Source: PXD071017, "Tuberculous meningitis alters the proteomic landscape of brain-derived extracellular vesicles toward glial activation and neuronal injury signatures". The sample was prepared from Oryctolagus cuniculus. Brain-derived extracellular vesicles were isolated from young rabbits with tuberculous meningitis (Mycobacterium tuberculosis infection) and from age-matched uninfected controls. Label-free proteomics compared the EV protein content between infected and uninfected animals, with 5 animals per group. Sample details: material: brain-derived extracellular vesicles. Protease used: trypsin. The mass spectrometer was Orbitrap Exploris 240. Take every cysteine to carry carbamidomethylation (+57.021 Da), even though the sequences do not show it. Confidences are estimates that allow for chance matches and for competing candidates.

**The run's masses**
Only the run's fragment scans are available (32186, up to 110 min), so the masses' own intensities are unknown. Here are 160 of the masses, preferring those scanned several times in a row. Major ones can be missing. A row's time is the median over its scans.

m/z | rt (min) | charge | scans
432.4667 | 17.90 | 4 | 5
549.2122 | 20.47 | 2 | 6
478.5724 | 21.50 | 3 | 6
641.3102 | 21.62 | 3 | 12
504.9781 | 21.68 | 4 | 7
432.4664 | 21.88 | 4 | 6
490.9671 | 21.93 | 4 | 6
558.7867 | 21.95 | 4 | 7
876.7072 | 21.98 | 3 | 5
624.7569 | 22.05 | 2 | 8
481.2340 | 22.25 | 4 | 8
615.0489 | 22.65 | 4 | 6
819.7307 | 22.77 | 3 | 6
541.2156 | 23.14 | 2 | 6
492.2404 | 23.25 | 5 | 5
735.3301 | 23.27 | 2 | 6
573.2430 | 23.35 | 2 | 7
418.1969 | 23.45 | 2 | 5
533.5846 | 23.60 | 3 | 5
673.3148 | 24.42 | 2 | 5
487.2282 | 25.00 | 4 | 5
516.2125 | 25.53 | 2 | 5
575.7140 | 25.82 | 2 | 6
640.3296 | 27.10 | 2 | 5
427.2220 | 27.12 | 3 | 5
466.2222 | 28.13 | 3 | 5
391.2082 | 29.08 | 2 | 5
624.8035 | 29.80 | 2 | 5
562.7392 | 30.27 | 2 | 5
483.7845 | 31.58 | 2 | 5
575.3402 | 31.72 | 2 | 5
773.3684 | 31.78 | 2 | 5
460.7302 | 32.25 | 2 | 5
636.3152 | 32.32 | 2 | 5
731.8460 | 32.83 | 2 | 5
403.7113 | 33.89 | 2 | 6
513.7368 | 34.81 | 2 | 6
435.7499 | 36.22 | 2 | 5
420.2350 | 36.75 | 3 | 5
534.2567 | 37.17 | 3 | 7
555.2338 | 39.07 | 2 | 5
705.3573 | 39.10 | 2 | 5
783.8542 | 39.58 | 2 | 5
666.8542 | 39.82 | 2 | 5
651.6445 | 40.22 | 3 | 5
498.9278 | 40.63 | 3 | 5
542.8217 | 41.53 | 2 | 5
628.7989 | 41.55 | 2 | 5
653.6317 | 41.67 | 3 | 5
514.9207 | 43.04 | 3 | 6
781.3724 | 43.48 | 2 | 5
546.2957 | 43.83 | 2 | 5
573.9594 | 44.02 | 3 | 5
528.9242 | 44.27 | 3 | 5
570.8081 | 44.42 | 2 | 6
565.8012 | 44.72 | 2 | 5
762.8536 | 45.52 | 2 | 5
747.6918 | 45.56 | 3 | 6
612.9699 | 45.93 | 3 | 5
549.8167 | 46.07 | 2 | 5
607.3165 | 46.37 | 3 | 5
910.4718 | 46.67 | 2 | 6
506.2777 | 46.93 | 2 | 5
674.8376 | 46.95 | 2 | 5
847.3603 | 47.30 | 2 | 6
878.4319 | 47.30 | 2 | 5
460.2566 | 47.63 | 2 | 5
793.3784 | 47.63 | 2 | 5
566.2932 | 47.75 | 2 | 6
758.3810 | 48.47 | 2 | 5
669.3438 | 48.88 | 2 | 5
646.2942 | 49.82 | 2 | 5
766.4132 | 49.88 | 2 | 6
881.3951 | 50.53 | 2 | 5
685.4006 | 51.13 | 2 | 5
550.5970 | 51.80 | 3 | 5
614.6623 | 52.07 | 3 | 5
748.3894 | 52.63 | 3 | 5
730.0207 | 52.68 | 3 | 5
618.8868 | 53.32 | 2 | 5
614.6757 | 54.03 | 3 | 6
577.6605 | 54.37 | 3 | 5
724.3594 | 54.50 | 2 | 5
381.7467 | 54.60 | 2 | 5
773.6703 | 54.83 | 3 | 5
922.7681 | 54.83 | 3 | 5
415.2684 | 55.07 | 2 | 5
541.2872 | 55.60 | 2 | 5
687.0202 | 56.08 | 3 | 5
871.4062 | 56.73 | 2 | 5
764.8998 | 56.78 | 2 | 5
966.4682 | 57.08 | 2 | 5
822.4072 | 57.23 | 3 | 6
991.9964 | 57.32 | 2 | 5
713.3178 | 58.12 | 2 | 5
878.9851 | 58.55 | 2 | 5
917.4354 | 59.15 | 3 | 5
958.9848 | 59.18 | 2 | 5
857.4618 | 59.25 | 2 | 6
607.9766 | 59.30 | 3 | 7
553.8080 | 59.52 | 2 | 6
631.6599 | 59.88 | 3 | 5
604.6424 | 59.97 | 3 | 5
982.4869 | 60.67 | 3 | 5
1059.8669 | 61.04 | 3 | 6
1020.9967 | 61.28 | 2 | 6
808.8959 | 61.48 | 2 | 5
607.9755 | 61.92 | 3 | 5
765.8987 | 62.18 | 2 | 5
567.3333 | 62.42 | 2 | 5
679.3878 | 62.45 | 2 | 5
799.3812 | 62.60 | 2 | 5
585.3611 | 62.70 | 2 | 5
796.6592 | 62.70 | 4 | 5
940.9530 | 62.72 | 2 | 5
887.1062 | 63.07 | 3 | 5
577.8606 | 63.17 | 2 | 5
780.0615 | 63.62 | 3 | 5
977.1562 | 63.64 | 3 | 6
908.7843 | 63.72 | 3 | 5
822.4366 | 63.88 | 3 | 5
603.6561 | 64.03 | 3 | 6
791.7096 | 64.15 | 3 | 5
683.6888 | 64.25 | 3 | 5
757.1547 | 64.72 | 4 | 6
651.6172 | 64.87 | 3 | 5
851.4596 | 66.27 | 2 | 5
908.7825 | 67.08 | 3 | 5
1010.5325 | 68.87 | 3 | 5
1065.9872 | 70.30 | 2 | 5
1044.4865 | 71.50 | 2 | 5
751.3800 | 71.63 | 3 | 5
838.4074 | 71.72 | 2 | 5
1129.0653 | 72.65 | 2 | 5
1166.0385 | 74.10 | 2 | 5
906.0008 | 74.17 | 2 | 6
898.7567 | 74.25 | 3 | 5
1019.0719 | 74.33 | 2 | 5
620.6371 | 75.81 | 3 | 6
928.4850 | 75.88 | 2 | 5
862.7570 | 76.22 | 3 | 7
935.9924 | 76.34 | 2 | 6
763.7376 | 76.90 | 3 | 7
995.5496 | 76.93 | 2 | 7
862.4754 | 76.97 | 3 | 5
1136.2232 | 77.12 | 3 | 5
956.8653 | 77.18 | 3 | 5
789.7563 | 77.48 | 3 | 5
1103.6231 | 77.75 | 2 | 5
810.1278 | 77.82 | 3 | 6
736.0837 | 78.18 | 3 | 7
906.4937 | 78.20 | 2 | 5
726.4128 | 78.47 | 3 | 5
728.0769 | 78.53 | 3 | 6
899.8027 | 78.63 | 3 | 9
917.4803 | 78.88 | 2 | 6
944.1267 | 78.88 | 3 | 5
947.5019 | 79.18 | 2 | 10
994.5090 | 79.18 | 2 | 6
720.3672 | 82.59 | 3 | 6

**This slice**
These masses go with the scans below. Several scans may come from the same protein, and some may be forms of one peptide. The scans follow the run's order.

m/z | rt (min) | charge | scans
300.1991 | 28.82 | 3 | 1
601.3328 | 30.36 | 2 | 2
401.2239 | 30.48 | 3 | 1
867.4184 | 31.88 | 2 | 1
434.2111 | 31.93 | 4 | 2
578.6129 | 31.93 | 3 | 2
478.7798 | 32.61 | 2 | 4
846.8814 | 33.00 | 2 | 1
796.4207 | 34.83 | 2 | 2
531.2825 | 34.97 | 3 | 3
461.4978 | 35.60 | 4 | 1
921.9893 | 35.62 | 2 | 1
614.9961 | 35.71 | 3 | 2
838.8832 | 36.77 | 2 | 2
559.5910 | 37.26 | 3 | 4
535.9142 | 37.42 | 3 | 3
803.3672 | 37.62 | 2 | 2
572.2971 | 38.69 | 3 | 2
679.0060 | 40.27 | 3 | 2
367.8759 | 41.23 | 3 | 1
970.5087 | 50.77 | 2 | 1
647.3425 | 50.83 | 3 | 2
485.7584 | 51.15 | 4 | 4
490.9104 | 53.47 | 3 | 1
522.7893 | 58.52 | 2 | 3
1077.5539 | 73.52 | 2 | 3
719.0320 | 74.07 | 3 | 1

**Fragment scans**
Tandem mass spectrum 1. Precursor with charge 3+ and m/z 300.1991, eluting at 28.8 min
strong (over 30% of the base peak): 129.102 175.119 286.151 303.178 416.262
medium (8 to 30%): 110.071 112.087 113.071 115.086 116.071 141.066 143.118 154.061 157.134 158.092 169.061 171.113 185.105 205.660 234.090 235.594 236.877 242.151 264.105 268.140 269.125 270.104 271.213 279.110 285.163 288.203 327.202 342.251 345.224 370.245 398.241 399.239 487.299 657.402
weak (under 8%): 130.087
Possible identities:
  LKGLALQR: 98%
Marked peaks: 112.087 -> Imm-R-NH3 | 143.118 -> int GL-CO | 158.092 -> y1-NH3 | 171.113 -> int GL | 175.119 -> y1 | 242.151 -> int LQ | 271.213 -> a3 | 286.151 -> y2-NH3 | 303.178 -> y2 | 370.245 -> int KGLA | 399.239 -> y3-NH3 | 416.262 -> y3 | 487.299 -> y4 | 657.402 -> y6

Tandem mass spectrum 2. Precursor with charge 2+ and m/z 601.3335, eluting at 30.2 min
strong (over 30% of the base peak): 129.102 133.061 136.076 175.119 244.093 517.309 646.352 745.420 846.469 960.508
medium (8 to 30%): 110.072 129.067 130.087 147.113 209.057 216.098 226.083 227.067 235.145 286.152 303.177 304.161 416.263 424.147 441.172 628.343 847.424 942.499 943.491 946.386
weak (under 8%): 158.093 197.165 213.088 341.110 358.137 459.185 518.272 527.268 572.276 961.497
Possible identities:
  KLIDVDHYAK: 60%
Marked peaks: 110.072 -> Imm-H | 129.102 -> y1-H2O | 130.087 -> y1-NH3 | 136.076 -> Imm-Y | 147.113 -> y1 | 518.272 -> y4
Another precursor seems to contribute: DQNTVETLQR, charge 2, m/z 602.30; its peaks: 175.119 -> y1 | 244.093 -> b2 | 303.177 -> y2 | 358.137 -> b3 | 416.263 -> y3 | 459.185 -> b4 | 517.309 -> y4 | 646.352 -> y5 | 745.420 -> y6 | 846.469 -> y7 | 960.508 -> y8

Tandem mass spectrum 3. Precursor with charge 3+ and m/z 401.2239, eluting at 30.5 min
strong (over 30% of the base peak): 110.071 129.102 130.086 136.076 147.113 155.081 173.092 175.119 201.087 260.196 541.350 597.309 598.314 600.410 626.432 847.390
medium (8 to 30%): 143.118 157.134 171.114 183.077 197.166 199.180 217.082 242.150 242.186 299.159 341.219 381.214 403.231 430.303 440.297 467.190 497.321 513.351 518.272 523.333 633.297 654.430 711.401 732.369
Possible identities:
  KLIDVDHYAK: 99%
Marked peaks: 110.071 -> Imm-H | 129.102 -> y1-H2O | 130.086 -> y1-NH3 | 136.076 -> Imm-Y | 147.113 -> y1 | 242.186 -> b2 | 381.214 -> y3 | 467.190 -> int DVDH | 518.272 -> y4 | 633.297 -> y5 | 732.369 -> y6 | 847.390 -> y7

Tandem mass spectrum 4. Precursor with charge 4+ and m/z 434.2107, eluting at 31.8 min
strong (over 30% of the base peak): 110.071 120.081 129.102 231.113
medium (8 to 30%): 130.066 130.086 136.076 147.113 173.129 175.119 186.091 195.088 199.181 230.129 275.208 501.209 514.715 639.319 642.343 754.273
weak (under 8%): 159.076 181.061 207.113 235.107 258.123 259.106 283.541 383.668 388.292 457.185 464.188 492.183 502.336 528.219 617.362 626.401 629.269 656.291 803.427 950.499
Possible identities:
  QFQDAGHFDADNIKK: 99%
Marked peaks: 110.071 -> Imm-H | 120.081 -> Imm-F | 129.102 -> y1-H2O | 130.086 -> y1-NH3 | 147.113 -> y1 | 195.088 -> int GH | 258.123 -> b2-H2O | 259.106 -> b2-NH3 | 275.208 -> y2 | 383.668 -> b7-H2O 2+ | 388.292 -> y3 | 457.185 -> int GHFD | 501.209 -> b4-H2O | 502.336 -> y4 | 514.715 -> b9-H2O 2+ | 617.362 -> y5 | 629.269 -> b6-H2O | 803.427 -> y7 | 950.499 -> y8

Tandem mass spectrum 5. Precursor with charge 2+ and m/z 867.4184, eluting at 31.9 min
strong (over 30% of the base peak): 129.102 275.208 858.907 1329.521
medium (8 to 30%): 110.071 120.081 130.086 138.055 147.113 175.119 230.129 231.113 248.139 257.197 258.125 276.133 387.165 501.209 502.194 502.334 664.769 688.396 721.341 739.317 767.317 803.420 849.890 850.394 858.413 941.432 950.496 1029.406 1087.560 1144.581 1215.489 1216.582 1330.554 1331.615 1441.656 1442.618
Same neutral mass as scan 4, in a different charge state and at about the same time. The peaks in common include scan 4's y1, y2, y4, y7 and y8.
Possible identities:
  QFQDAGHFDADNIKK: 99%
Marked peaks: 110.071 -> Imm-H | 120.081 -> Imm-F | 129.102 -> y1-H2O | 130.086 -> y1-NH3 | 147.113 -> y1 | 248.139 -> a2 | 257.197 -> y2-H2O | 258.125 -> b2-H2O | 275.208 -> y2 | 276.133 -> b2 | 387.165 -> b3-NH3 | 501.209 -> b4-H2O | 502.194 -> b4-NH3 | 502.334 -> y4 | 664.769 -> b12-H2O 2+ | 688.396 -> y6 | 721.341 -> y13-NH3 2+ | 767.317 -> b7-NH3 | 803.420 -> y7 | 858.413 -> precursor-H2O 2+ | 858.907 -> precursor-NH3 2+ | 950.496 -> y8 | 1029.406 -> b9-NH3 | 1087.560 -> y9 | 1144.581 -> y10 | 1215.489 -> b11-NH3 | 1329.521 -> b12-NH3 | 1441.656 -> y13-NH3 | 1442.618 -> b13-NH3

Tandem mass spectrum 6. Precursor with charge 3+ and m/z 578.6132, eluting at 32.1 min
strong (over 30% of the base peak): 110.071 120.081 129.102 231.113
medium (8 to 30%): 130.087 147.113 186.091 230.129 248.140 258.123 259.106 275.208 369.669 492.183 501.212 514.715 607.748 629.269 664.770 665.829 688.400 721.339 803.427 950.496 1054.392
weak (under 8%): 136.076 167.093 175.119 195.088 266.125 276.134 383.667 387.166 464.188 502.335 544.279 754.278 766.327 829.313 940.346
Same neutral mass as scan 4, in a different charge state and at about the same time. Recurring here: scan 4's y1, y2, y4, y7 and y8.
Possible identities:
  QFQDAGHFDADNIKK: 99%
Marked peaks: 110.071 -> Imm-H | 120.081 -> Imm-F | 129.102 -> y1-H2O | 130.087 -> y1-NH3 | 147.113 -> y1 | 167.093 -> int GH-CO | 195.088 -> int GH | 248.140 -> a2 | 258.123 -> b2-H2O | 259.106 -> b2-NH3 | 266.125 -> int AGH | 275.208 -> y2 | 276.134 -> b2 | 383.667 -> b7-H2O 2+ | 387.166 -> b3-NH3 | 501.212 -> b4-H2O | 502.335 -> y4 | 514.715 -> b9-H2O 2+ | 544.279 -> y9 2+ | 607.748 -> b11-H2O 2+ | 629.269 -> b6-H2O | 664.770 -> b12-H2O 2+ | 665.829 -> y12 2+ | 688.400 -> y6 | 721.339 -> y13-NH3 2+ | 766.327 -> b7-H2O | 803.427 -> y7 | 950.496 -> y8

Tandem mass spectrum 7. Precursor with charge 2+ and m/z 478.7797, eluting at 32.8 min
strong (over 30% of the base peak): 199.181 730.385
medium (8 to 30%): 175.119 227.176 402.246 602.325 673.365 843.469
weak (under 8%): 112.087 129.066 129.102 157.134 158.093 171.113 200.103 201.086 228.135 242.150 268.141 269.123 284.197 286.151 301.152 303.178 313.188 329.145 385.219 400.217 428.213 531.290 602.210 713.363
Possible identities:
  LLGAAEVQR: 99%
Marked peaks: 112.087 -> Imm-R-NH3 | 129.066 -> int GA | 158.093 -> y1-NH3 | 171.113 -> int LG | 175.119 -> y1 | 199.181 -> a2 | 200.103 -> int GAA | 201.086 -> int AE | 227.176 -> b2 | 228.135 -> int VQ | 242.150 -> int LGA | 284.197 -> b3 | 286.151 -> y2-NH3 | 303.178 -> y2 | 313.188 -> int LGAA | 329.145 -> int GAAE | 385.219 -> y3-NH3 | 402.246 -> y3 | 428.213 -> int AEVQ | 531.290 -> y4 | 602.325 -> y5 | 673.365 -> y6 | 713.363 -> y7-NH3 | 730.385 -> y7 | 843.469 -> y8

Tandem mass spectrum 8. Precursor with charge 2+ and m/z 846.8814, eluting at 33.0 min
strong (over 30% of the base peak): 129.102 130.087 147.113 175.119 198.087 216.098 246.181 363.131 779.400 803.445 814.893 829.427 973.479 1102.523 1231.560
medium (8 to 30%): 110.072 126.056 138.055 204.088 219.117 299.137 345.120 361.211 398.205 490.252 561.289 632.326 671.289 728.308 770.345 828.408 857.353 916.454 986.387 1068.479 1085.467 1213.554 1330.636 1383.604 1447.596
Possible identities:
  GSAM(ox)VEEGHFAAEDVK: 99%
Marked peaks: 110.072 -> Imm-H | 129.102 -> y1-H2O | 130.087 -> y1-NH3 | 147.113 -> y1 | 198.087 -> b3-H2O | 216.098 -> b3 | 246.181 -> y2 | 299.137 -> b4-CH4SO | 345.120 -> b4-H2O | 361.211 -> y3 | 363.131 -> b4 | 398.205 -> b5-CH4SO | 490.252 -> y4 | 561.289 -> y5 | 632.326 -> y6 | 779.400 -> y7 | 916.454 -> y8 | 973.479 -> y9 | 1068.479 -> b11-CH4SO | 1102.523 -> y10 | 1213.554 -> y11-H2O | 1231.560 -> y11 | 1330.636 -> y12 | 1447.596 -> b14

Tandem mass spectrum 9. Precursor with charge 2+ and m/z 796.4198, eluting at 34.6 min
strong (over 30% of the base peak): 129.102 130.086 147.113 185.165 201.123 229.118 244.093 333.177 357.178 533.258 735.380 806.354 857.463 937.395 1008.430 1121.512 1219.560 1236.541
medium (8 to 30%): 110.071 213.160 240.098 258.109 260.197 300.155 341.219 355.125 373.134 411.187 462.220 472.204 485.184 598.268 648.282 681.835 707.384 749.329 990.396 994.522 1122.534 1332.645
Possible identities:
  LVQEQHPEEELIK: 99%
Marked peaks: 110.071 -> Imm-H | 129.102 -> y1-H2O | 130.086 -> y1-NH3 | 147.113 -> y1 | 185.165 -> a2 | 213.160 -> b2 | 260.197 -> y2 | 341.219 -> b3 | 681.835 -> y11-NH3 2+ | 707.384 -> a6 | 735.380 -> b6 | 857.463 -> y7 | 994.522 -> y8 | 1219.560 -> b10 | 1332.645 -> b11
Another precursor seems to contribute: VEQDLAMGTDAEGEK, charge 2, m/z 796.86; its peaks: 229.118 -> b2 | 333.177 -> y3 | 357.178 -> b3 | 462.220 -> y4 | 472.204 -> b4 | 533.258 -> y5 | 648.282 -> y6 | 749.329 -> y7 | 806.354 -> y8 | 937.395 -> y9 | 1008.430 -> y10 | 1121.512 -> y11 | 1236.541 -> y12

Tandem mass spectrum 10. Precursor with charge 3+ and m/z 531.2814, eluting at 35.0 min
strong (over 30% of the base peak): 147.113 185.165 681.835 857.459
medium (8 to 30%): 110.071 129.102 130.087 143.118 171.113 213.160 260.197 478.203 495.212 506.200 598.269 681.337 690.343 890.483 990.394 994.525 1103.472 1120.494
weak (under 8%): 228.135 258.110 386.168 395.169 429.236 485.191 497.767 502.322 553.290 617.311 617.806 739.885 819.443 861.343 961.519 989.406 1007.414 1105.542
The same neutral mass as scan 9, at another charge and at about the same time. Recurring here: scan 9's b2, y1, y2, y7 and y8.
Possible identities:
  LVQEQHPEEELIK: 99%
Marked peaks: 110.071 -> Imm-H | 129.102 -> y1-H2O | 130.087 -> y1-NH3 | 147.113 -> y1 | 185.165 -> a2 | 213.160 -> b2 | 228.135 -> int VQ | 258.110 -> int QE | 260.197 -> y2 | 386.168 -> int QEQ | 395.169 -> int EQH | 429.236 -> y7 2+ | 485.191 -> int PEEE | 497.767 -> y8 2+ | 502.322 -> y4 | 553.290 -> y9-NH3 2+ | 598.269 -> int PEEEL | 617.311 -> y10-H2O 2+ | 617.806 -> y10-NH3 2+ | 681.337 -> y11-H2O 2+ | 681.835 -> y11-NH3 2+ | 690.343 -> y11 2+ | 739.885 -> y12 2+ | 857.459 -> y7 | 994.525 -> y8 | 1105.542 -> y9-NH3

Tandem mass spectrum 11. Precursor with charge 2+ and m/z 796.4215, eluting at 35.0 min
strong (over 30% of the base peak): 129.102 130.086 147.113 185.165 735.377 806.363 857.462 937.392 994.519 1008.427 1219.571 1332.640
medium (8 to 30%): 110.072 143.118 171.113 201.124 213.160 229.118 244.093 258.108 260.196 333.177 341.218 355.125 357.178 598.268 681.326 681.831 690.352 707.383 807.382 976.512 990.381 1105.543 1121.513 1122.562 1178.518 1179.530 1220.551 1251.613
Same precursor as scan 9 and at about the same time. Shared peaks include scan 9's b3, b6, b10, b11, y1, y2, y7 and y8.
Possible identities:
  LVQEQHPEEELIK: 99%
Marked peaks: 110.072 -> Imm-H | 129.102 -> y1-H2O | 130.086 -> y1-NH3 | 147.113 -> y1 | 185.165 -> a2 | 213.160 -> b2 | 258.108 -> int QE | 260.196 -> y2 | 341.218 -> b3 | 598.268 -> int PEEEL | 681.831 -> y11-NH3 2+ | 690.352 -> y11 2+ | 707.383 -> a6 | 735.377 -> b6 | 857.462 -> y7 | 976.512 -> y8-H2O | 994.519 -> y8 | 1105.543 -> y9-NH3 | 1219.571 -> b10 | 1251.613 -> y10 | 1332.640 -> b11
Another precursor seems to contribute: VEQDLAMGTDAEGEK, charge 2, m/z 796.86; its peaks: 229.118 -> b2 | 333.177 -> y3 | 357.178 -> b3 | 937.392 -> y9 | 1008.427 -> y10 | 1121.513 -> y11

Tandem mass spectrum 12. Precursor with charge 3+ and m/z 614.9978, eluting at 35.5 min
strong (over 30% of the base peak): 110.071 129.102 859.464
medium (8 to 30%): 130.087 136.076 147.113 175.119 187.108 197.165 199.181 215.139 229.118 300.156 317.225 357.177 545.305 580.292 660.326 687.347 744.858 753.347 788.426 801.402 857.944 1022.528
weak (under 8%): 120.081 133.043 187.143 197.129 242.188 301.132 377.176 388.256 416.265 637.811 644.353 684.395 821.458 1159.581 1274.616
Compared with scan 3, this peptide measures about 641.32 Da heavier. The peaks in common include that scan's b2. Shifted by that mass: that scan's y1 to 788.426 (y7 here), y3 to 1022.528 (y9 here), y4 to 1159.581 (y10 here), y5 to 1274.616 (y11 here).
Possible identities:
  KLIDVDHYAKDEVAAR: 99%
Marked peaks: 110.071 -> Imm-H | 136.076 -> Imm-Y | 175.119 -> y1 | 229.118 -> int ID | 242.188 -> b2 | 300.156 -> int EVA | 301.132 -> int HY | 416.265 -> y4 | 545.305 -> y5 | 580.292 -> y10 2+ | 637.811 -> y11 2+ | 660.326 -> y6 | 684.395 -> b6 | 687.347 -> y12 2+ | 744.858 -> y13 2+ | 788.426 -> y7 | 801.402 -> y14 2+ | 821.458 -> b7 | 857.944 -> y15 2+ | 859.464 -> y8 | 1022.528 -> y9 | 1159.581 -> y10 | 1274.616 -> y11

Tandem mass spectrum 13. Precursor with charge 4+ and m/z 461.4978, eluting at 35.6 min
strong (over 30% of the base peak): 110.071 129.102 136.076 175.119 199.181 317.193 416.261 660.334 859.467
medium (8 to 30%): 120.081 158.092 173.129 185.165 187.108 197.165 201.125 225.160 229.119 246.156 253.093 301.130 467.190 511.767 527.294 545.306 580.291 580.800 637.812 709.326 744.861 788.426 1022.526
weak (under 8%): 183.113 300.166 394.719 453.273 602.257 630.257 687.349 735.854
The same neutral mass as scan 12, in a different charge state and at about the same time. The peaks in common include scan 12's y6, y7, y8, y9, y10 2+, y11 2+, y12 2+ and y13 2+.
Possible identities:
  KLIDVDHYAKDEVAAR: 99%
Marked peaks: 110.071 -> Imm-H | 136.076 -> Imm-Y | 158.092 -> y1-NH3 | 175.119 -> y1 | 201.125 -> int ID-CO | 225.160 -> b2-NH3 | 229.119 -> int ID | 246.156 -> y2 | 253.093 -> int DH | 300.166 -> y3-NH3 | 301.130 -> int HY | 317.193 -> y3 | 394.719 -> y7 2+ | 416.261 -> y4 | 453.273 -> b4-NH3 | 467.190 -> int DVDH | 511.767 -> y9 2+ | 527.294 -> y5-H2O | 545.306 -> y5 | 580.291 -> y10 2+ | 637.812 -> y11 2+ | 660.334 -> y6 | 687.349 -> y12 2+ | 735.854 -> y13-H2O 2+ | 744.861 -> y13 2+ | 788.426 -> y7 | 859.467 -> y8 | 1022.526 -> y9

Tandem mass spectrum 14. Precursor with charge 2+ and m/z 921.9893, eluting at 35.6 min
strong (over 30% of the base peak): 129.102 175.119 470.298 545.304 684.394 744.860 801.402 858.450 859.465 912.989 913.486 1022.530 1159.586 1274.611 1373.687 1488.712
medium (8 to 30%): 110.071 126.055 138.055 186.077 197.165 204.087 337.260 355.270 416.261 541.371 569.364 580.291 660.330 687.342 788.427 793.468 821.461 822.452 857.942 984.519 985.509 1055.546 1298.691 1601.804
The same neutral mass as scan 13, in a different charge state and at about the same time. Recurring here: scan 13's y5, y6, y7, y8, y9, y10 2+, y12 2+ and y13 2+.
Possible identities:
  KLIDVDHYAKDEVAAR: 99%
Marked peaks: 110.071 -> Imm-H | 175.119 -> y1 | 337.260 -> b3-H2O | 355.270 -> b3 | 416.261 -> y4 | 470.298 -> b4 | 541.371 -> a5 | 545.304 -> y5 | 569.364 -> b5 | 580.291 -> y10 2+ | 660.330 -> y6 | 684.394 -> b6 | 687.342 -> y12 2+ | 744.860 -> y13 2+ | 788.427 -> y7 | 801.402 -> y14 2+ | 821.461 -> b7 | 857.942 -> y15 2+ | 858.450 -> y15 2+ iso1 | 859.465 -> y8 | 912.989 -> precursor-H2O 2+ | 913.486 -> precursor-NH3 2+ | 984.519 -> b8 | 1022.530 -> y9 | 1055.546 -> b9 | 1159.586 -> y10 | 1274.611 -> y11 | 1298.691 -> b11 | 1373.687 -> y12 | 1488.712 -> y13 | 1601.804 -> y14

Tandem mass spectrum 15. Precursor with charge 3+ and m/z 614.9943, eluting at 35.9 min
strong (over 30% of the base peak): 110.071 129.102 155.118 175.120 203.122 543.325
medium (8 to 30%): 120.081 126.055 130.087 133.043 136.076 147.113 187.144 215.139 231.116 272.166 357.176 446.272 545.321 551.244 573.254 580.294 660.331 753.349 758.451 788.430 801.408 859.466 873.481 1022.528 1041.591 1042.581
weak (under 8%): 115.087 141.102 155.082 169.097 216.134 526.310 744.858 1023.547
Same neutral mass as scan 13, in a different charge state and at about the same time. Shared peaks include that scan's y1, y6, y7, y8, y9, y10 2+ and y13 2+.
Possible identities:
  KLIDVDHYAKDEVAAR: 99%
Marked peaks: 110.071 -> Imm-H | 136.076 -> Imm-Y | 175.120 -> y1 | 580.294 -> y10 2+ | 660.331 -> y6 | 744.858 -> y13 2+ | 788.430 -> y7 | 801.408 -> y14 2+ | 859.466 -> y8 | 1022.528 -> y9

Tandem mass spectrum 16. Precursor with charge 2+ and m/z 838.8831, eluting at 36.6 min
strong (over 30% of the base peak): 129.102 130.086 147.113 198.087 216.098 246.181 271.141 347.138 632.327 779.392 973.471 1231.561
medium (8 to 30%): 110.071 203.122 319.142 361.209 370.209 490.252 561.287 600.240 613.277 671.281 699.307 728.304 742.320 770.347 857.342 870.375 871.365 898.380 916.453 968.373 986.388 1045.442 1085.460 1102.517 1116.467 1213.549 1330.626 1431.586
Compared with scan 8, the neutral mass is about 16.00 Da lighter. Recurring here: that scan's y5, y6, y7, y8, y9, y10, y11 and y12. Moved by the same mass: that scan's b4 to 347.138, b14 to 1431.586.
Possible identities:
  GSAMVEEGHFAAEDVK: 99%
Marked peaks: 110.071 -> Imm-H | 129.102 -> y1-H2O | 130.086 -> y1-NH3 | 147.113 -> y1 | 198.087 -> b3-H2O | 216.098 -> b3 | 246.181 -> y2 | 319.142 -> a4 | 347.138 -> b4 | 361.209 -> y3 | 490.252 -> y4 | 561.287 -> y5 | 632.327 -> y6 | 779.392 -> y7 | 870.375 -> a9 | 898.380 -> b9 | 916.453 -> y8 | 973.471 -> y9 | 1045.442 -> b10 | 1102.517 -> y10 | 1213.549 -> y11-H2O | 1231.561 -> y11 | 1330.626 -> y12 | 1431.586 -> b14

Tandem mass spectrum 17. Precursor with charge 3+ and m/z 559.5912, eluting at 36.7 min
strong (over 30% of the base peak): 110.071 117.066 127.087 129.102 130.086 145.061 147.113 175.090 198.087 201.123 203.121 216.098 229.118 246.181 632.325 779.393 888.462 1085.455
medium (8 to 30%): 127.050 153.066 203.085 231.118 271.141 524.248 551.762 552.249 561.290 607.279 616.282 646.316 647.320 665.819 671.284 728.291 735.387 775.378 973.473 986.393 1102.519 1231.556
The same neutral mass as scan 16, at another charge and at about the same time. Shared peaks include that scan's y1, y2, y5, y6, y7, y9, y10 and y11.
Possible identities:
  GSAMVEEGHFAAEDVK: 99%
Marked peaks: 110.071 -> Imm-H | 117.066 -> a2 | 127.050 -> b2-H2O | 129.102 -> y1-H2O | 130.086 -> y1-NH3 | 145.061 -> b2 | 147.113 -> y1 | 175.090 -> int AM-CO | 198.087 -> b3-H2O | 201.123 -> int VE-CO | 203.085 -> int AM | 203.121 -> int MV-CO | 216.098 -> b3 | 229.118 -> int VE | 231.118 -> int MV | 246.181 -> y2 | 551.762 -> y10 2+ | 561.290 -> y5 | 607.279 -> y11-H2O 2+ | 616.282 -> y11 2+ | 632.325 -> y6 | 665.819 -> y12 2+ | 779.393 -> y7 | 973.473 -> y9 | 1102.519 -> y10 | 1231.556 -> y11

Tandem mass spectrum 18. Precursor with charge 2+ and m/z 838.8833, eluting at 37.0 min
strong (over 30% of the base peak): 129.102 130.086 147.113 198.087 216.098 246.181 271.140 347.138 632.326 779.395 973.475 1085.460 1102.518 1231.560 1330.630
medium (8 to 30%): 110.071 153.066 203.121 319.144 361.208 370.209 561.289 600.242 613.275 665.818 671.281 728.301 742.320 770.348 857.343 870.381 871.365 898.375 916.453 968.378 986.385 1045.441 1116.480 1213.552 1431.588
The same neutral mass as scan 17, at another charge and at about the same time. Recurring here: scan 17's y2, y5, y6, y7, y9, y10, y11 and y12 2+.
Possible identities:
  GSAMVEEGHFAAEDVK: 99%
Marked peaks: 110.071 -> Imm-H | 129.102 -> y1-H2O | 130.086 -> y1-NH3 | 147.113 -> y1 | 198.087 -> b3-H2O | 216.098 -> b3 | 246.181 -> y2 | 319.144 -> a4 | 347.138 -> b4 | 361.208 -> y3 | 561.289 -> y5 | 632.326 -> y6 | 665.818 -> y12 2+ | 779.395 -> y7 | 870.381 -> a9 | 898.375 -> b9 | 916.453 -> y8 | 973.475 -> y9 | 1045.441 -> b10 | 1102.518 -> y10 | 1116.480 -> b11 | 1213.552 -> y11-H2O | 1231.560 -> y11 | 1330.630 -> y12 | 1431.588 -> b14

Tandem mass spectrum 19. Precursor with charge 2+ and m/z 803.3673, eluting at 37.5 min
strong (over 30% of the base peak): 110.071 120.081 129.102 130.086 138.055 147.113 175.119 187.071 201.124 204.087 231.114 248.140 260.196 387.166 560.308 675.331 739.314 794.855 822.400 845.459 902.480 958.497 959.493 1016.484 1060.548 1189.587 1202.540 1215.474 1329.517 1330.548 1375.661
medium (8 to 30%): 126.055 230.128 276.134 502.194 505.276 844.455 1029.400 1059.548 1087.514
Relative to scan 4, this peptide measures about 128.09 Da lighter. Recurring here: scan 4's y1. Moved by the same mass: that scan's y3 to 260.196 (y2 here), y7 to 675.331 (y6 here), y8 to 822.400 (y7 here).
Possible identities:
  QFQDAGHFDADNIK: 99%
Marked peaks: 110.071 -> Imm-H | 120.081 -> Imm-F | 129.102 -> y1-H2O | 130.086 -> y1-NH3 | 147.113 -> y1 | 187.071 -> int DA | 248.140 -> a2 | 260.196 -> y2 | 276.134 -> b2 | 387.166 -> b3-NH3 | 502.194 -> b4-NH3 | 560.308 -> y5 | 675.331 -> y6 | 794.855 -> precursor-NH3 2+ | 822.400 -> y7 | 1016.484 -> y9 | 1029.400 -> b9-NH3 | 1087.514 -> y10 | 1202.540 -> y11 | 1215.474 -> b11-NH3 | 1329.517 -> b12-NH3
Another precursor seems to contribute: EVGEETGGPELSGVSR, charge 2, m/z 801.88; its peaks: 175.119 -> y1 | 505.276 -> y5 | 844.455 -> y8 | 958.497 -> y10 | 1059.548 -> y11

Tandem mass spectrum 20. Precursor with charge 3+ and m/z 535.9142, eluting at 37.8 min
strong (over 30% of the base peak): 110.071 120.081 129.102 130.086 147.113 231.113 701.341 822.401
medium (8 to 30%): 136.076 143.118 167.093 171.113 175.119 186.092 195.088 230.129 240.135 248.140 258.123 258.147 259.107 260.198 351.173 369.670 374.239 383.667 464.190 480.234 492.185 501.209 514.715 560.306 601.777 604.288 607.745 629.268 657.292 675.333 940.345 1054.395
Same neutral mass as scan 19, at another charge and at about the same time. Recurring here: that scan's y1, y2, y5, y6 and y7.
Possible identities:
  QFQDAGHFDADNIK: 99%
Marked peaks: 110.071 -> Imm-H | 120.081 -> Imm-F | 129.102 -> y1-H2O | 130.086 -> y1-NH3 | 147.113 -> y1 | 167.093 -> int GH-CO | 195.088 -> int GH | 248.140 -> a2 | 258.123 -> b2-H2O | 259.107 -> b2-NH3 | 260.198 -> y2 | 374.239 -> y3 | 383.667 -> b7-H2O 2+ | 480.234 -> y8 2+ | 501.209 -> b4-H2O | 514.715 -> b9-H2O 2+ | 560.306 -> y5 | 601.777 -> y11 2+ | 607.745 -> b11-H2O 2+ | 629.268 -> b6-H2O | 657.292 -> y12-NH3 2+ | 675.333 -> y6 | 822.401 -> y7

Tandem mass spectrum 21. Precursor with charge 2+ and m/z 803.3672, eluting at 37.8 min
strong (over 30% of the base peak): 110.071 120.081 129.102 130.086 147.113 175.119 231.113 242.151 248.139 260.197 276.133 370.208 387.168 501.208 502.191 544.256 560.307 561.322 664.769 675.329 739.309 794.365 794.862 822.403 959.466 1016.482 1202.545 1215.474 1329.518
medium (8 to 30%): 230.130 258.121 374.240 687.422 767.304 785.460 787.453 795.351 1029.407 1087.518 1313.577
Same precursor as scan 19 and at about the same time. The peaks in common include that scan's y1, y2, y5, y6, y7, y9, y10 and y11.
Possible identities:
  QFQDAGHFDADNIK: 99%
Marked peaks: 110.071 -> Imm-H | 120.081 -> Imm-F | 129.102 -> y1-H2O | 130.086 -> y1-NH3 | 147.113 -> y1 | 248.139 -> a2 | 258.121 -> b2-H2O | 260.197 -> y2 | 276.133 -> b2 | 374.240 -> y3 | 387.168 -> b3-NH3 | 501.208 -> b4-H2O | 502.191 -> b4-NH3 | 544.256 -> y10 2+ | 560.307 -> y5 | 664.769 -> b12-H2O 2+ | 675.329 -> y6 | 767.304 -> b7-NH3 | 794.365 -> precursor-H2O 2+ | 794.862 -> precursor-NH3 2+ | 822.403 -> y7 | 959.466 -> y8 | 1016.482 -> y9 | 1029.407 -> b9-NH3 | 1087.518 -> y10 | 1202.545 -> y11 | 1215.474 -> b11-NH3 | 1313.577 -> y12-NH3 | 1329.518 -> b12-NH3

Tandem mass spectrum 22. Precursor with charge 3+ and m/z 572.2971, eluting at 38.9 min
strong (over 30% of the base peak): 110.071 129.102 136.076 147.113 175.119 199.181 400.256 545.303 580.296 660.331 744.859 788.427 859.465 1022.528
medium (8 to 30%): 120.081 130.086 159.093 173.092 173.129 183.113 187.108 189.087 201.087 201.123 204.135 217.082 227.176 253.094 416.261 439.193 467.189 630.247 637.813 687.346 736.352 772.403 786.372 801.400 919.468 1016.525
Relative to scan 15, the neutral mass is about 128.09 Da lighter. The peaks in common include that scan's y1, y6, y7, y8, y9, y10 2+, y13 2+ and y14 2+.
Possible identities:
  LIDVDHYAKDEVAAR: 99%
Marked peaks: 110.071 -> Imm-H | 136.076 -> Imm-Y | 175.119 -> y1 | 199.181 -> a2 | 227.176 -> b2 | 253.094 -> int DH | 416.261 -> y4 | 467.189 -> int DVDH | 545.303 -> y5 | 580.296 -> y10 2+ | 637.813 -> y11 2+ | 660.331 -> y6 | 687.346 -> y12 2+ | 736.352 -> y13-NH3 2+ | 744.859 -> y13 2+ | 788.427 -> y7 | 801.400 -> y14 2+ | 859.465 -> y8 | 1022.528 -> y9

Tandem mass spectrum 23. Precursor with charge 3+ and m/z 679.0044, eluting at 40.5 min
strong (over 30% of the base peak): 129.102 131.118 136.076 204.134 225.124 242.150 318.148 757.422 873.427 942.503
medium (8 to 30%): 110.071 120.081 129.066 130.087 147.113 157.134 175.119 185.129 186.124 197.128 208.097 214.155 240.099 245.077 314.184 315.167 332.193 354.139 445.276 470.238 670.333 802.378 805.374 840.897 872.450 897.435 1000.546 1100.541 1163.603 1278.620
Possible identities:
  LQIASDEN(deam)YKDPTNLQGK: 98%
Marked peaks: 129.102 -> y1-H2O | 130.087 -> y1-NH3 | 136.076 -> Imm-Y | 147.113 -> y1 | 157.134 -> int IA-CO | 185.129 -> int IA | 186.124 -> y2-H2O | 204.134 -> y2 | 214.155 -> a2 | 225.124 -> b2-NH3 | 242.150 -> b2 | 245.077 -> int DE | 314.184 -> y3-H2O | 315.167 -> y3-NH3 | 332.193 -> y3 | 445.276 -> y4 | 757.422 -> y7 | 805.374 -> y14 2+ | 840.897 -> y15 2+ | 872.450 -> y8 | 897.435 -> y16 2+ | 1000.546 -> y9 | 1163.603 -> y10 | 1278.620 -> y11

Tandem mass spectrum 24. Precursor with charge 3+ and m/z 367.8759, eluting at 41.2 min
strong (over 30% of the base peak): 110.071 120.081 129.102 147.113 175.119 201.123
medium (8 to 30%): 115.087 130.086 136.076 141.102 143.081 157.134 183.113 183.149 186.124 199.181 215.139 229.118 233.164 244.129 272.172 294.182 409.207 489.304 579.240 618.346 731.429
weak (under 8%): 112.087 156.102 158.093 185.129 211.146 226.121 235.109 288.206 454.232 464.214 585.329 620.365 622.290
Possible identities:
  DLAALEDKVK: 99%
Marked peaks: 129.102 -> y1-H2O | 130.086 -> y1-NH3 | 147.113 -> y1 | 201.123 -> a2 | 229.118 -> b2 | 489.304 -> y4 | 618.346 -> y5 | 731.429 -> y6

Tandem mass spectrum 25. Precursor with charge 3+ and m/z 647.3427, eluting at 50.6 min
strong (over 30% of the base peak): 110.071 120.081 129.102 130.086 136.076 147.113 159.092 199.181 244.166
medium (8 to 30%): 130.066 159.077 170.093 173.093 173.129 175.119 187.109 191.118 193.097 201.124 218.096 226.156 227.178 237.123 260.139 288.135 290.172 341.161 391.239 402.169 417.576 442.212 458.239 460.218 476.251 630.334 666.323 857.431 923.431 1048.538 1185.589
Possible identities:
  IIDKDGIHDLDNISFPK: 90%
Marked peaks: 110.071 -> Imm-H | 120.081 -> Imm-F | 129.102 -> y1-H2O | 130.086 -> y1-NH3 | 147.113 -> y1 | 173.129 -> int IS-CO | 199.181 -> a2 | 201.124 -> int IS | 226.156 -> y2-H2O | 227.178 -> b2 | 244.166 -> y2 | 391.239 -> y3 | 666.323 -> b12-H2O 2+ | 857.431 -> y15 2+ | 1048.538 -> y9 | 1185.589 -> y10

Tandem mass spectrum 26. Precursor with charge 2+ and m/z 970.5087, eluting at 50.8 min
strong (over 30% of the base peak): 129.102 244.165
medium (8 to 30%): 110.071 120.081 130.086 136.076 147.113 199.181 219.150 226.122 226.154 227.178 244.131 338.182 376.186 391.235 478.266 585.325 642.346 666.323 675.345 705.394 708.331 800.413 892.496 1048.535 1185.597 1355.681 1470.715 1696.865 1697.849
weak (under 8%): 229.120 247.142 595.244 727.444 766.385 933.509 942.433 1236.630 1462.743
Same neutral mass as scan 25, in a different charge state and at about the same time. Shared peaks include scan 25's b2, y1, y2, y3, y9 and y10.
Possible identities:
  IIDKDGIHDLDNISFPK: 99%
Marked peaks: 110.071 -> Imm-H | 120.081 -> Imm-F | 129.102 -> y1-H2O | 130.086 -> y1-NH3 | 147.113 -> y1 | 199.181 -> a2 | 226.154 -> y2-H2O | 227.178 -> b2 | 229.120 -> int ID | 244.131 -> int DK | 244.165 -> y2 | 391.235 -> y3 | 478.266 -> y4 | 585.325 -> b5 | 642.346 -> b6 | 666.323 -> b12-H2O 2+ | 675.345 -> b12 2+ | 705.394 -> y6 | 766.385 -> b14-H2O 2+ | 892.496 -> b8 | 933.509 -> y8 | 1048.535 -> y9 | 1185.597 -> y10 | 1355.681 -> y12 | 1462.743 -> b13 | 1470.715 -> y13 | 1696.865 -> b15

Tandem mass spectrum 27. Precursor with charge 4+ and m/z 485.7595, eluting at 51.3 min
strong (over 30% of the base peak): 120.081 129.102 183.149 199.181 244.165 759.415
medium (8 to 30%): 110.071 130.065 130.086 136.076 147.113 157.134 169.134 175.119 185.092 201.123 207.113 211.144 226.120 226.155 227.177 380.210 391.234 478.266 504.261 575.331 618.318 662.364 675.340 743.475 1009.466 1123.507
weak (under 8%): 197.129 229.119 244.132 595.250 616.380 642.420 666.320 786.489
Same neutral mass as scan 25, in a different charge state. Shared peaks include that scan's b2, y1, y2 and y3.
Possible identities:
  IIDKDGIHDLDNISFPK: 99%
Marked peaks: 110.071 -> Imm-H | 120.081 -> Imm-F | 129.102 -> y1-H2O | 130.086 -> y1-NH3 | 147.113 -> y1 | 199.181 -> a2 | 226.155 -> y2-H2O | 227.177 -> b2 | 244.165 -> y2 | 391.234 -> y3 | 478.266 -> y4 | 504.261 -> b9 2+ | 618.318 -> b11 2+ | 675.340 -> b12 2+

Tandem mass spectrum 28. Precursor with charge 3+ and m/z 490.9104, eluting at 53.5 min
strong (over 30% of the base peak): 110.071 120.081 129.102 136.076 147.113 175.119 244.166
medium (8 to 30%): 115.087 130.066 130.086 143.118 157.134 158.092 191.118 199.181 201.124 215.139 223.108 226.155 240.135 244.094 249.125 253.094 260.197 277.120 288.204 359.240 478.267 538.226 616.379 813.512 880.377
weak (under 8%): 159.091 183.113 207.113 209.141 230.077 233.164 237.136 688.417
Relative to scan 26, this peptide measures about 469.29 Da lighter. The peaks in common include scan 26's y1, y2 and y4.
Possible identities:
  DGIHDLDNISFPK: 90%
Marked peaks: 110.071 -> Imm-H | 120.081 -> Imm-F | 129.102 -> y1-H2O | 130.086 -> y1-NH3 | 147.113 -> y1 | 183.113 -> int IS-H2O | 201.124 -> int IS | 226.155 -> y2-H2O | 230.077 -> int DN | 244.166 -> y2 | 253.094 -> int HD | 478.267 -> y4 | 538.226 -> b5 | 880.377 -> b8

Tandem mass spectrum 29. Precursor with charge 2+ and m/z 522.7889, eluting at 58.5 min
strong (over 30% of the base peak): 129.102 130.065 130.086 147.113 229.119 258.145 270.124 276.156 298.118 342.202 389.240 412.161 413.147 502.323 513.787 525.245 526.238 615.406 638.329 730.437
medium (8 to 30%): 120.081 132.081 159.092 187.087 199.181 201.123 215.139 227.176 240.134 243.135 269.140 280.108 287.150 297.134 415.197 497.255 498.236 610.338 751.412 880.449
Possible identities:
  QWDLLLEK: 99%
Marked peaks: 129.102 -> y1-H2O | 130.086 -> y1-NH3 | 147.113 -> y1 | 159.092 -> Imm-W | 199.181 -> int LL-CO | 201.123 -> int DL-CO | 215.139 -> int LE-CO | 227.176 -> int LL | 229.119 -> int DL | 243.135 -> int LE | 258.145 -> y2-H2O | 276.156 -> y2 | 287.150 -> a2 | 297.134 -> b2-H2O | 298.118 -> b2-NH3 | 342.202 -> int DLL | 389.240 -> y3 | 412.161 -> b3-H2O | 413.147 -> b3-NH3 | 415.197 -> int WDL | 502.323 -> y4 | 513.787 -> precursor-H2O 2+ | 525.245 -> b4-H2O | 615.406 -> y5 | 638.329 -> b5-H2O | 730.437 -> y6 | 751.412 -> b6-H2O | 880.449 -> b7-H2O

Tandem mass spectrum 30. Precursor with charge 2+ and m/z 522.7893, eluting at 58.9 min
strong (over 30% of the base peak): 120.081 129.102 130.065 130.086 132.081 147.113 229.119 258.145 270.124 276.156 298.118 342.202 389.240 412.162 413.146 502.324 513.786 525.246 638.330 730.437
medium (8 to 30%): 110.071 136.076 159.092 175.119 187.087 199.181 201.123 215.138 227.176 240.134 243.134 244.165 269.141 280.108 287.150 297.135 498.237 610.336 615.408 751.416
The same precursor as scan 29 and at about the same time. Recurring here: that scan's y1, y2, y3, y4, y5 and y6.
Possible identities:
  QWDLLLEK: 99%
Marked peaks: 129.102 -> y1-H2O | 130.086 -> y1-NH3 | 147.113 -> y1 | 159.092 -> Imm-W | 199.181 -> int LL-CO | 201.123 -> int DL-CO | 215.138 -> int LE-CO | 227.176 -> int LL | 229.119 -> int DL | 243.134 -> int LE | 258.145 -> y2-H2O | 276.156 -> y2 | 287.150 -> a2 | 297.135 -> b2-H2O | 298.118 -> b2-NH3 | 342.202 -> int DLL | 389.240 -> y3 | 412.162 -> b3-H2O | 413.146 -> b3-NH3 | 502.324 -> y4 | 513.786 -> precursor-H2O 2+ | 525.246 -> b4-H2O | 615.408 -> y5 | 638.330 -> b5-H2O | 730.437 -> y6 | 751.416 -> b6-H2O

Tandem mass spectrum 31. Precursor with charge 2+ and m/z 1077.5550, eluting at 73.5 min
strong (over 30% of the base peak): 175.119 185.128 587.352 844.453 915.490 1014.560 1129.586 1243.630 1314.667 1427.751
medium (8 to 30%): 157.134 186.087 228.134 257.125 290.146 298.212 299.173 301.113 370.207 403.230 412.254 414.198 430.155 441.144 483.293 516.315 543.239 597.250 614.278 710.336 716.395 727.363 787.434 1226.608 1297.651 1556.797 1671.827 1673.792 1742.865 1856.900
Possible identities:
  ALINADELANDVAGAEALLDR: 99%
Marked peaks: 157.134 -> a2 | 175.119 -> y1 | 185.128 -> b2 | 186.087 -> int NA | 228.134 -> int IN | 290.146 -> y2 | 298.212 -> b3 | 299.173 -> int INA | 301.113 -> int NAD | 403.230 -> y3 | 412.254 -> b4 | 414.198 -> int INAD | 430.155 -> int NADE | 483.293 -> b5 | 516.315 -> y4 | 587.352 -> y5 | 710.336 -> b7-NH3 | 716.395 -> y6 | 727.363 -> b7 | 787.434 -> y7 | 844.453 -> y8 | 915.490 -> y9 | 1014.560 -> y10 | 1129.586 -> y11 | 1226.608 -> y12-NH3 | 1243.630 -> y12 | 1297.651 -> y13-NH3 | 1314.667 -> y13 | 1427.751 -> y14 | 1556.797 -> y15 | 1671.827 -> y16 | 1742.865 -> y17 | 1856.900 -> y18

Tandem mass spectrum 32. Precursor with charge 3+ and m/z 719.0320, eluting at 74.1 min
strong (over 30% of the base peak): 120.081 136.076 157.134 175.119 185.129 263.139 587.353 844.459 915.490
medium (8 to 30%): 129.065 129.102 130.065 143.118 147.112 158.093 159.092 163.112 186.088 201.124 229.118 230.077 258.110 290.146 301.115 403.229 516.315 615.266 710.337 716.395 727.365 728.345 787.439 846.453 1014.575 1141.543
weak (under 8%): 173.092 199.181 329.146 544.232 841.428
Relative to scan 31, the neutral mass is about 0.98 Da heavier. Shared peaks include that scan's y2, y3, y4, y5, y6, y7, y8 and y9. Moved by the same mass: scan 31's b7 to 728.345.
Possible identities:
  ALIN(deam)ADELANDVAGAEALLDR: 85%
  ALINADELAN(deam)DVAGAEALLDR: 5%
Marked peaks (first sequence): 129.065 -> int AG | 157.134 -> a2 | 158.093 -> y1-NH3 | 175.119 -> y1 | 185.129 -> b2 | 186.088 -> int AN | 201.124 -> int IN(deam)-CO | 229.118 -> int IN(deam) | 230.077 -> int ND | 258.110 -> int GAE | 290.146 -> y2 | 301.115 -> int AND | 329.146 -> int NDV | 403.229 -> y3 | 516.315 -> y4 | 587.353 -> y5 | 710.337 -> b7-H2O | 716.395 -> y6 | 728.345 -> b7 | 787.439 -> y7 | 841.428 -> b8 | 844.459 -> y8 | 915.490 -> y9 | 1141.543 -> b11

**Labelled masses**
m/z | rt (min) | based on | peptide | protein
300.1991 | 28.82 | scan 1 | LKGLALQR | SPTAN1
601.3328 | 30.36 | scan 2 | KLIDVDHYAK (uncertain) | SPTAN1, if the peptide is right
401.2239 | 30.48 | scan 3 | KLIDVDHYAK | SPTAN1
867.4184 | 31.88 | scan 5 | QFQDAGHFDADNIKK | SPTAN1
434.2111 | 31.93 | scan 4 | QFQDAGHFDADNIKK | SPTAN1
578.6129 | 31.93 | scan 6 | QFQDAGHFDADNIKK | SPTAN1
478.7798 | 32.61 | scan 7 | LLGAAEVQR | SPTAN1
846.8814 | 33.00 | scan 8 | GSAM(ox)VEEGHFAAEDVK | SPTAN1
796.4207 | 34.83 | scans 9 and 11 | LVQEQHPEEELIK | SPTAN1
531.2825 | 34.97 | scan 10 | LVQEQHPEEELIK | SPTAN1
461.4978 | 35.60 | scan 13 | KLIDVDHYAKDEVAAR | SPTAN1
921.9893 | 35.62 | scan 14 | KLIDVDHYAKDEVAAR | SPTAN1
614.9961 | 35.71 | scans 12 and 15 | KLIDVDHYAKDEVAAR | SPTAN1
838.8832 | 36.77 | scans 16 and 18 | GSAMVEEGHFAAEDVK | SPTAN1
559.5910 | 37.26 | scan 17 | GSAMVEEGHFAAEDVK | SPTAN1
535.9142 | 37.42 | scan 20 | QFQDAGHFDADNIK | SPTAN1
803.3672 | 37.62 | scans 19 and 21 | QFQDAGHFDADNIK | SPTAN1
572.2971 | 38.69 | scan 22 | LIDVDHYAKDEVAAR | SPTAN1
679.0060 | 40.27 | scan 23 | LQIASDEN(deam)YKDPTNLQGK | SPTAN1
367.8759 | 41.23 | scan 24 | DLAALEDKVK | SPTAN1
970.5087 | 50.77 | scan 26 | IIDKDGIHDLDNISFPK | PSMB2
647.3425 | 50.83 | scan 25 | IIDKDGIHDLDNISFPK | PSMB2
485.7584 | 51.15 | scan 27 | IIDKDGIHDLDNISFPK | PSMB2
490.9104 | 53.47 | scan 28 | DGIHDLDNISFPK | PSMB2
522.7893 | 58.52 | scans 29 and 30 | QWDLLLEK | SPTAN1
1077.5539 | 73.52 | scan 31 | ALINADELANDVAGAEALLDR | SPTAN1
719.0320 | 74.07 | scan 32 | ALIN(deam)ADELANDVAGAEALLDR (site uncertain) | SPTAN1

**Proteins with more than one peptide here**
- Scans 1, 3, 4, 5, 6, 7, 8, 9, 10, 11, 12, 13, 14, 15, 16, 17, 18, 19, 20, 21, 22, 23, 24, 29, 30, 31 and 32: 13 peptides of Spectrin alpha chain, non-erythrocytic 1 (SPTAN1, G1T346). These scans cover residues 107-124, 173-180, 258-270, 283-290, 294-302, 346-355, 425-445, 680-695, 786-800 and 890-905 of its 2541 residues. Scan 2 may belong here too.
- Scans 25, 26, 27 and 28: 2 peptides of Proteasome subunit beta (PSMB2, G1T4X8). These scans cover residues 182-198 of its 201 residues.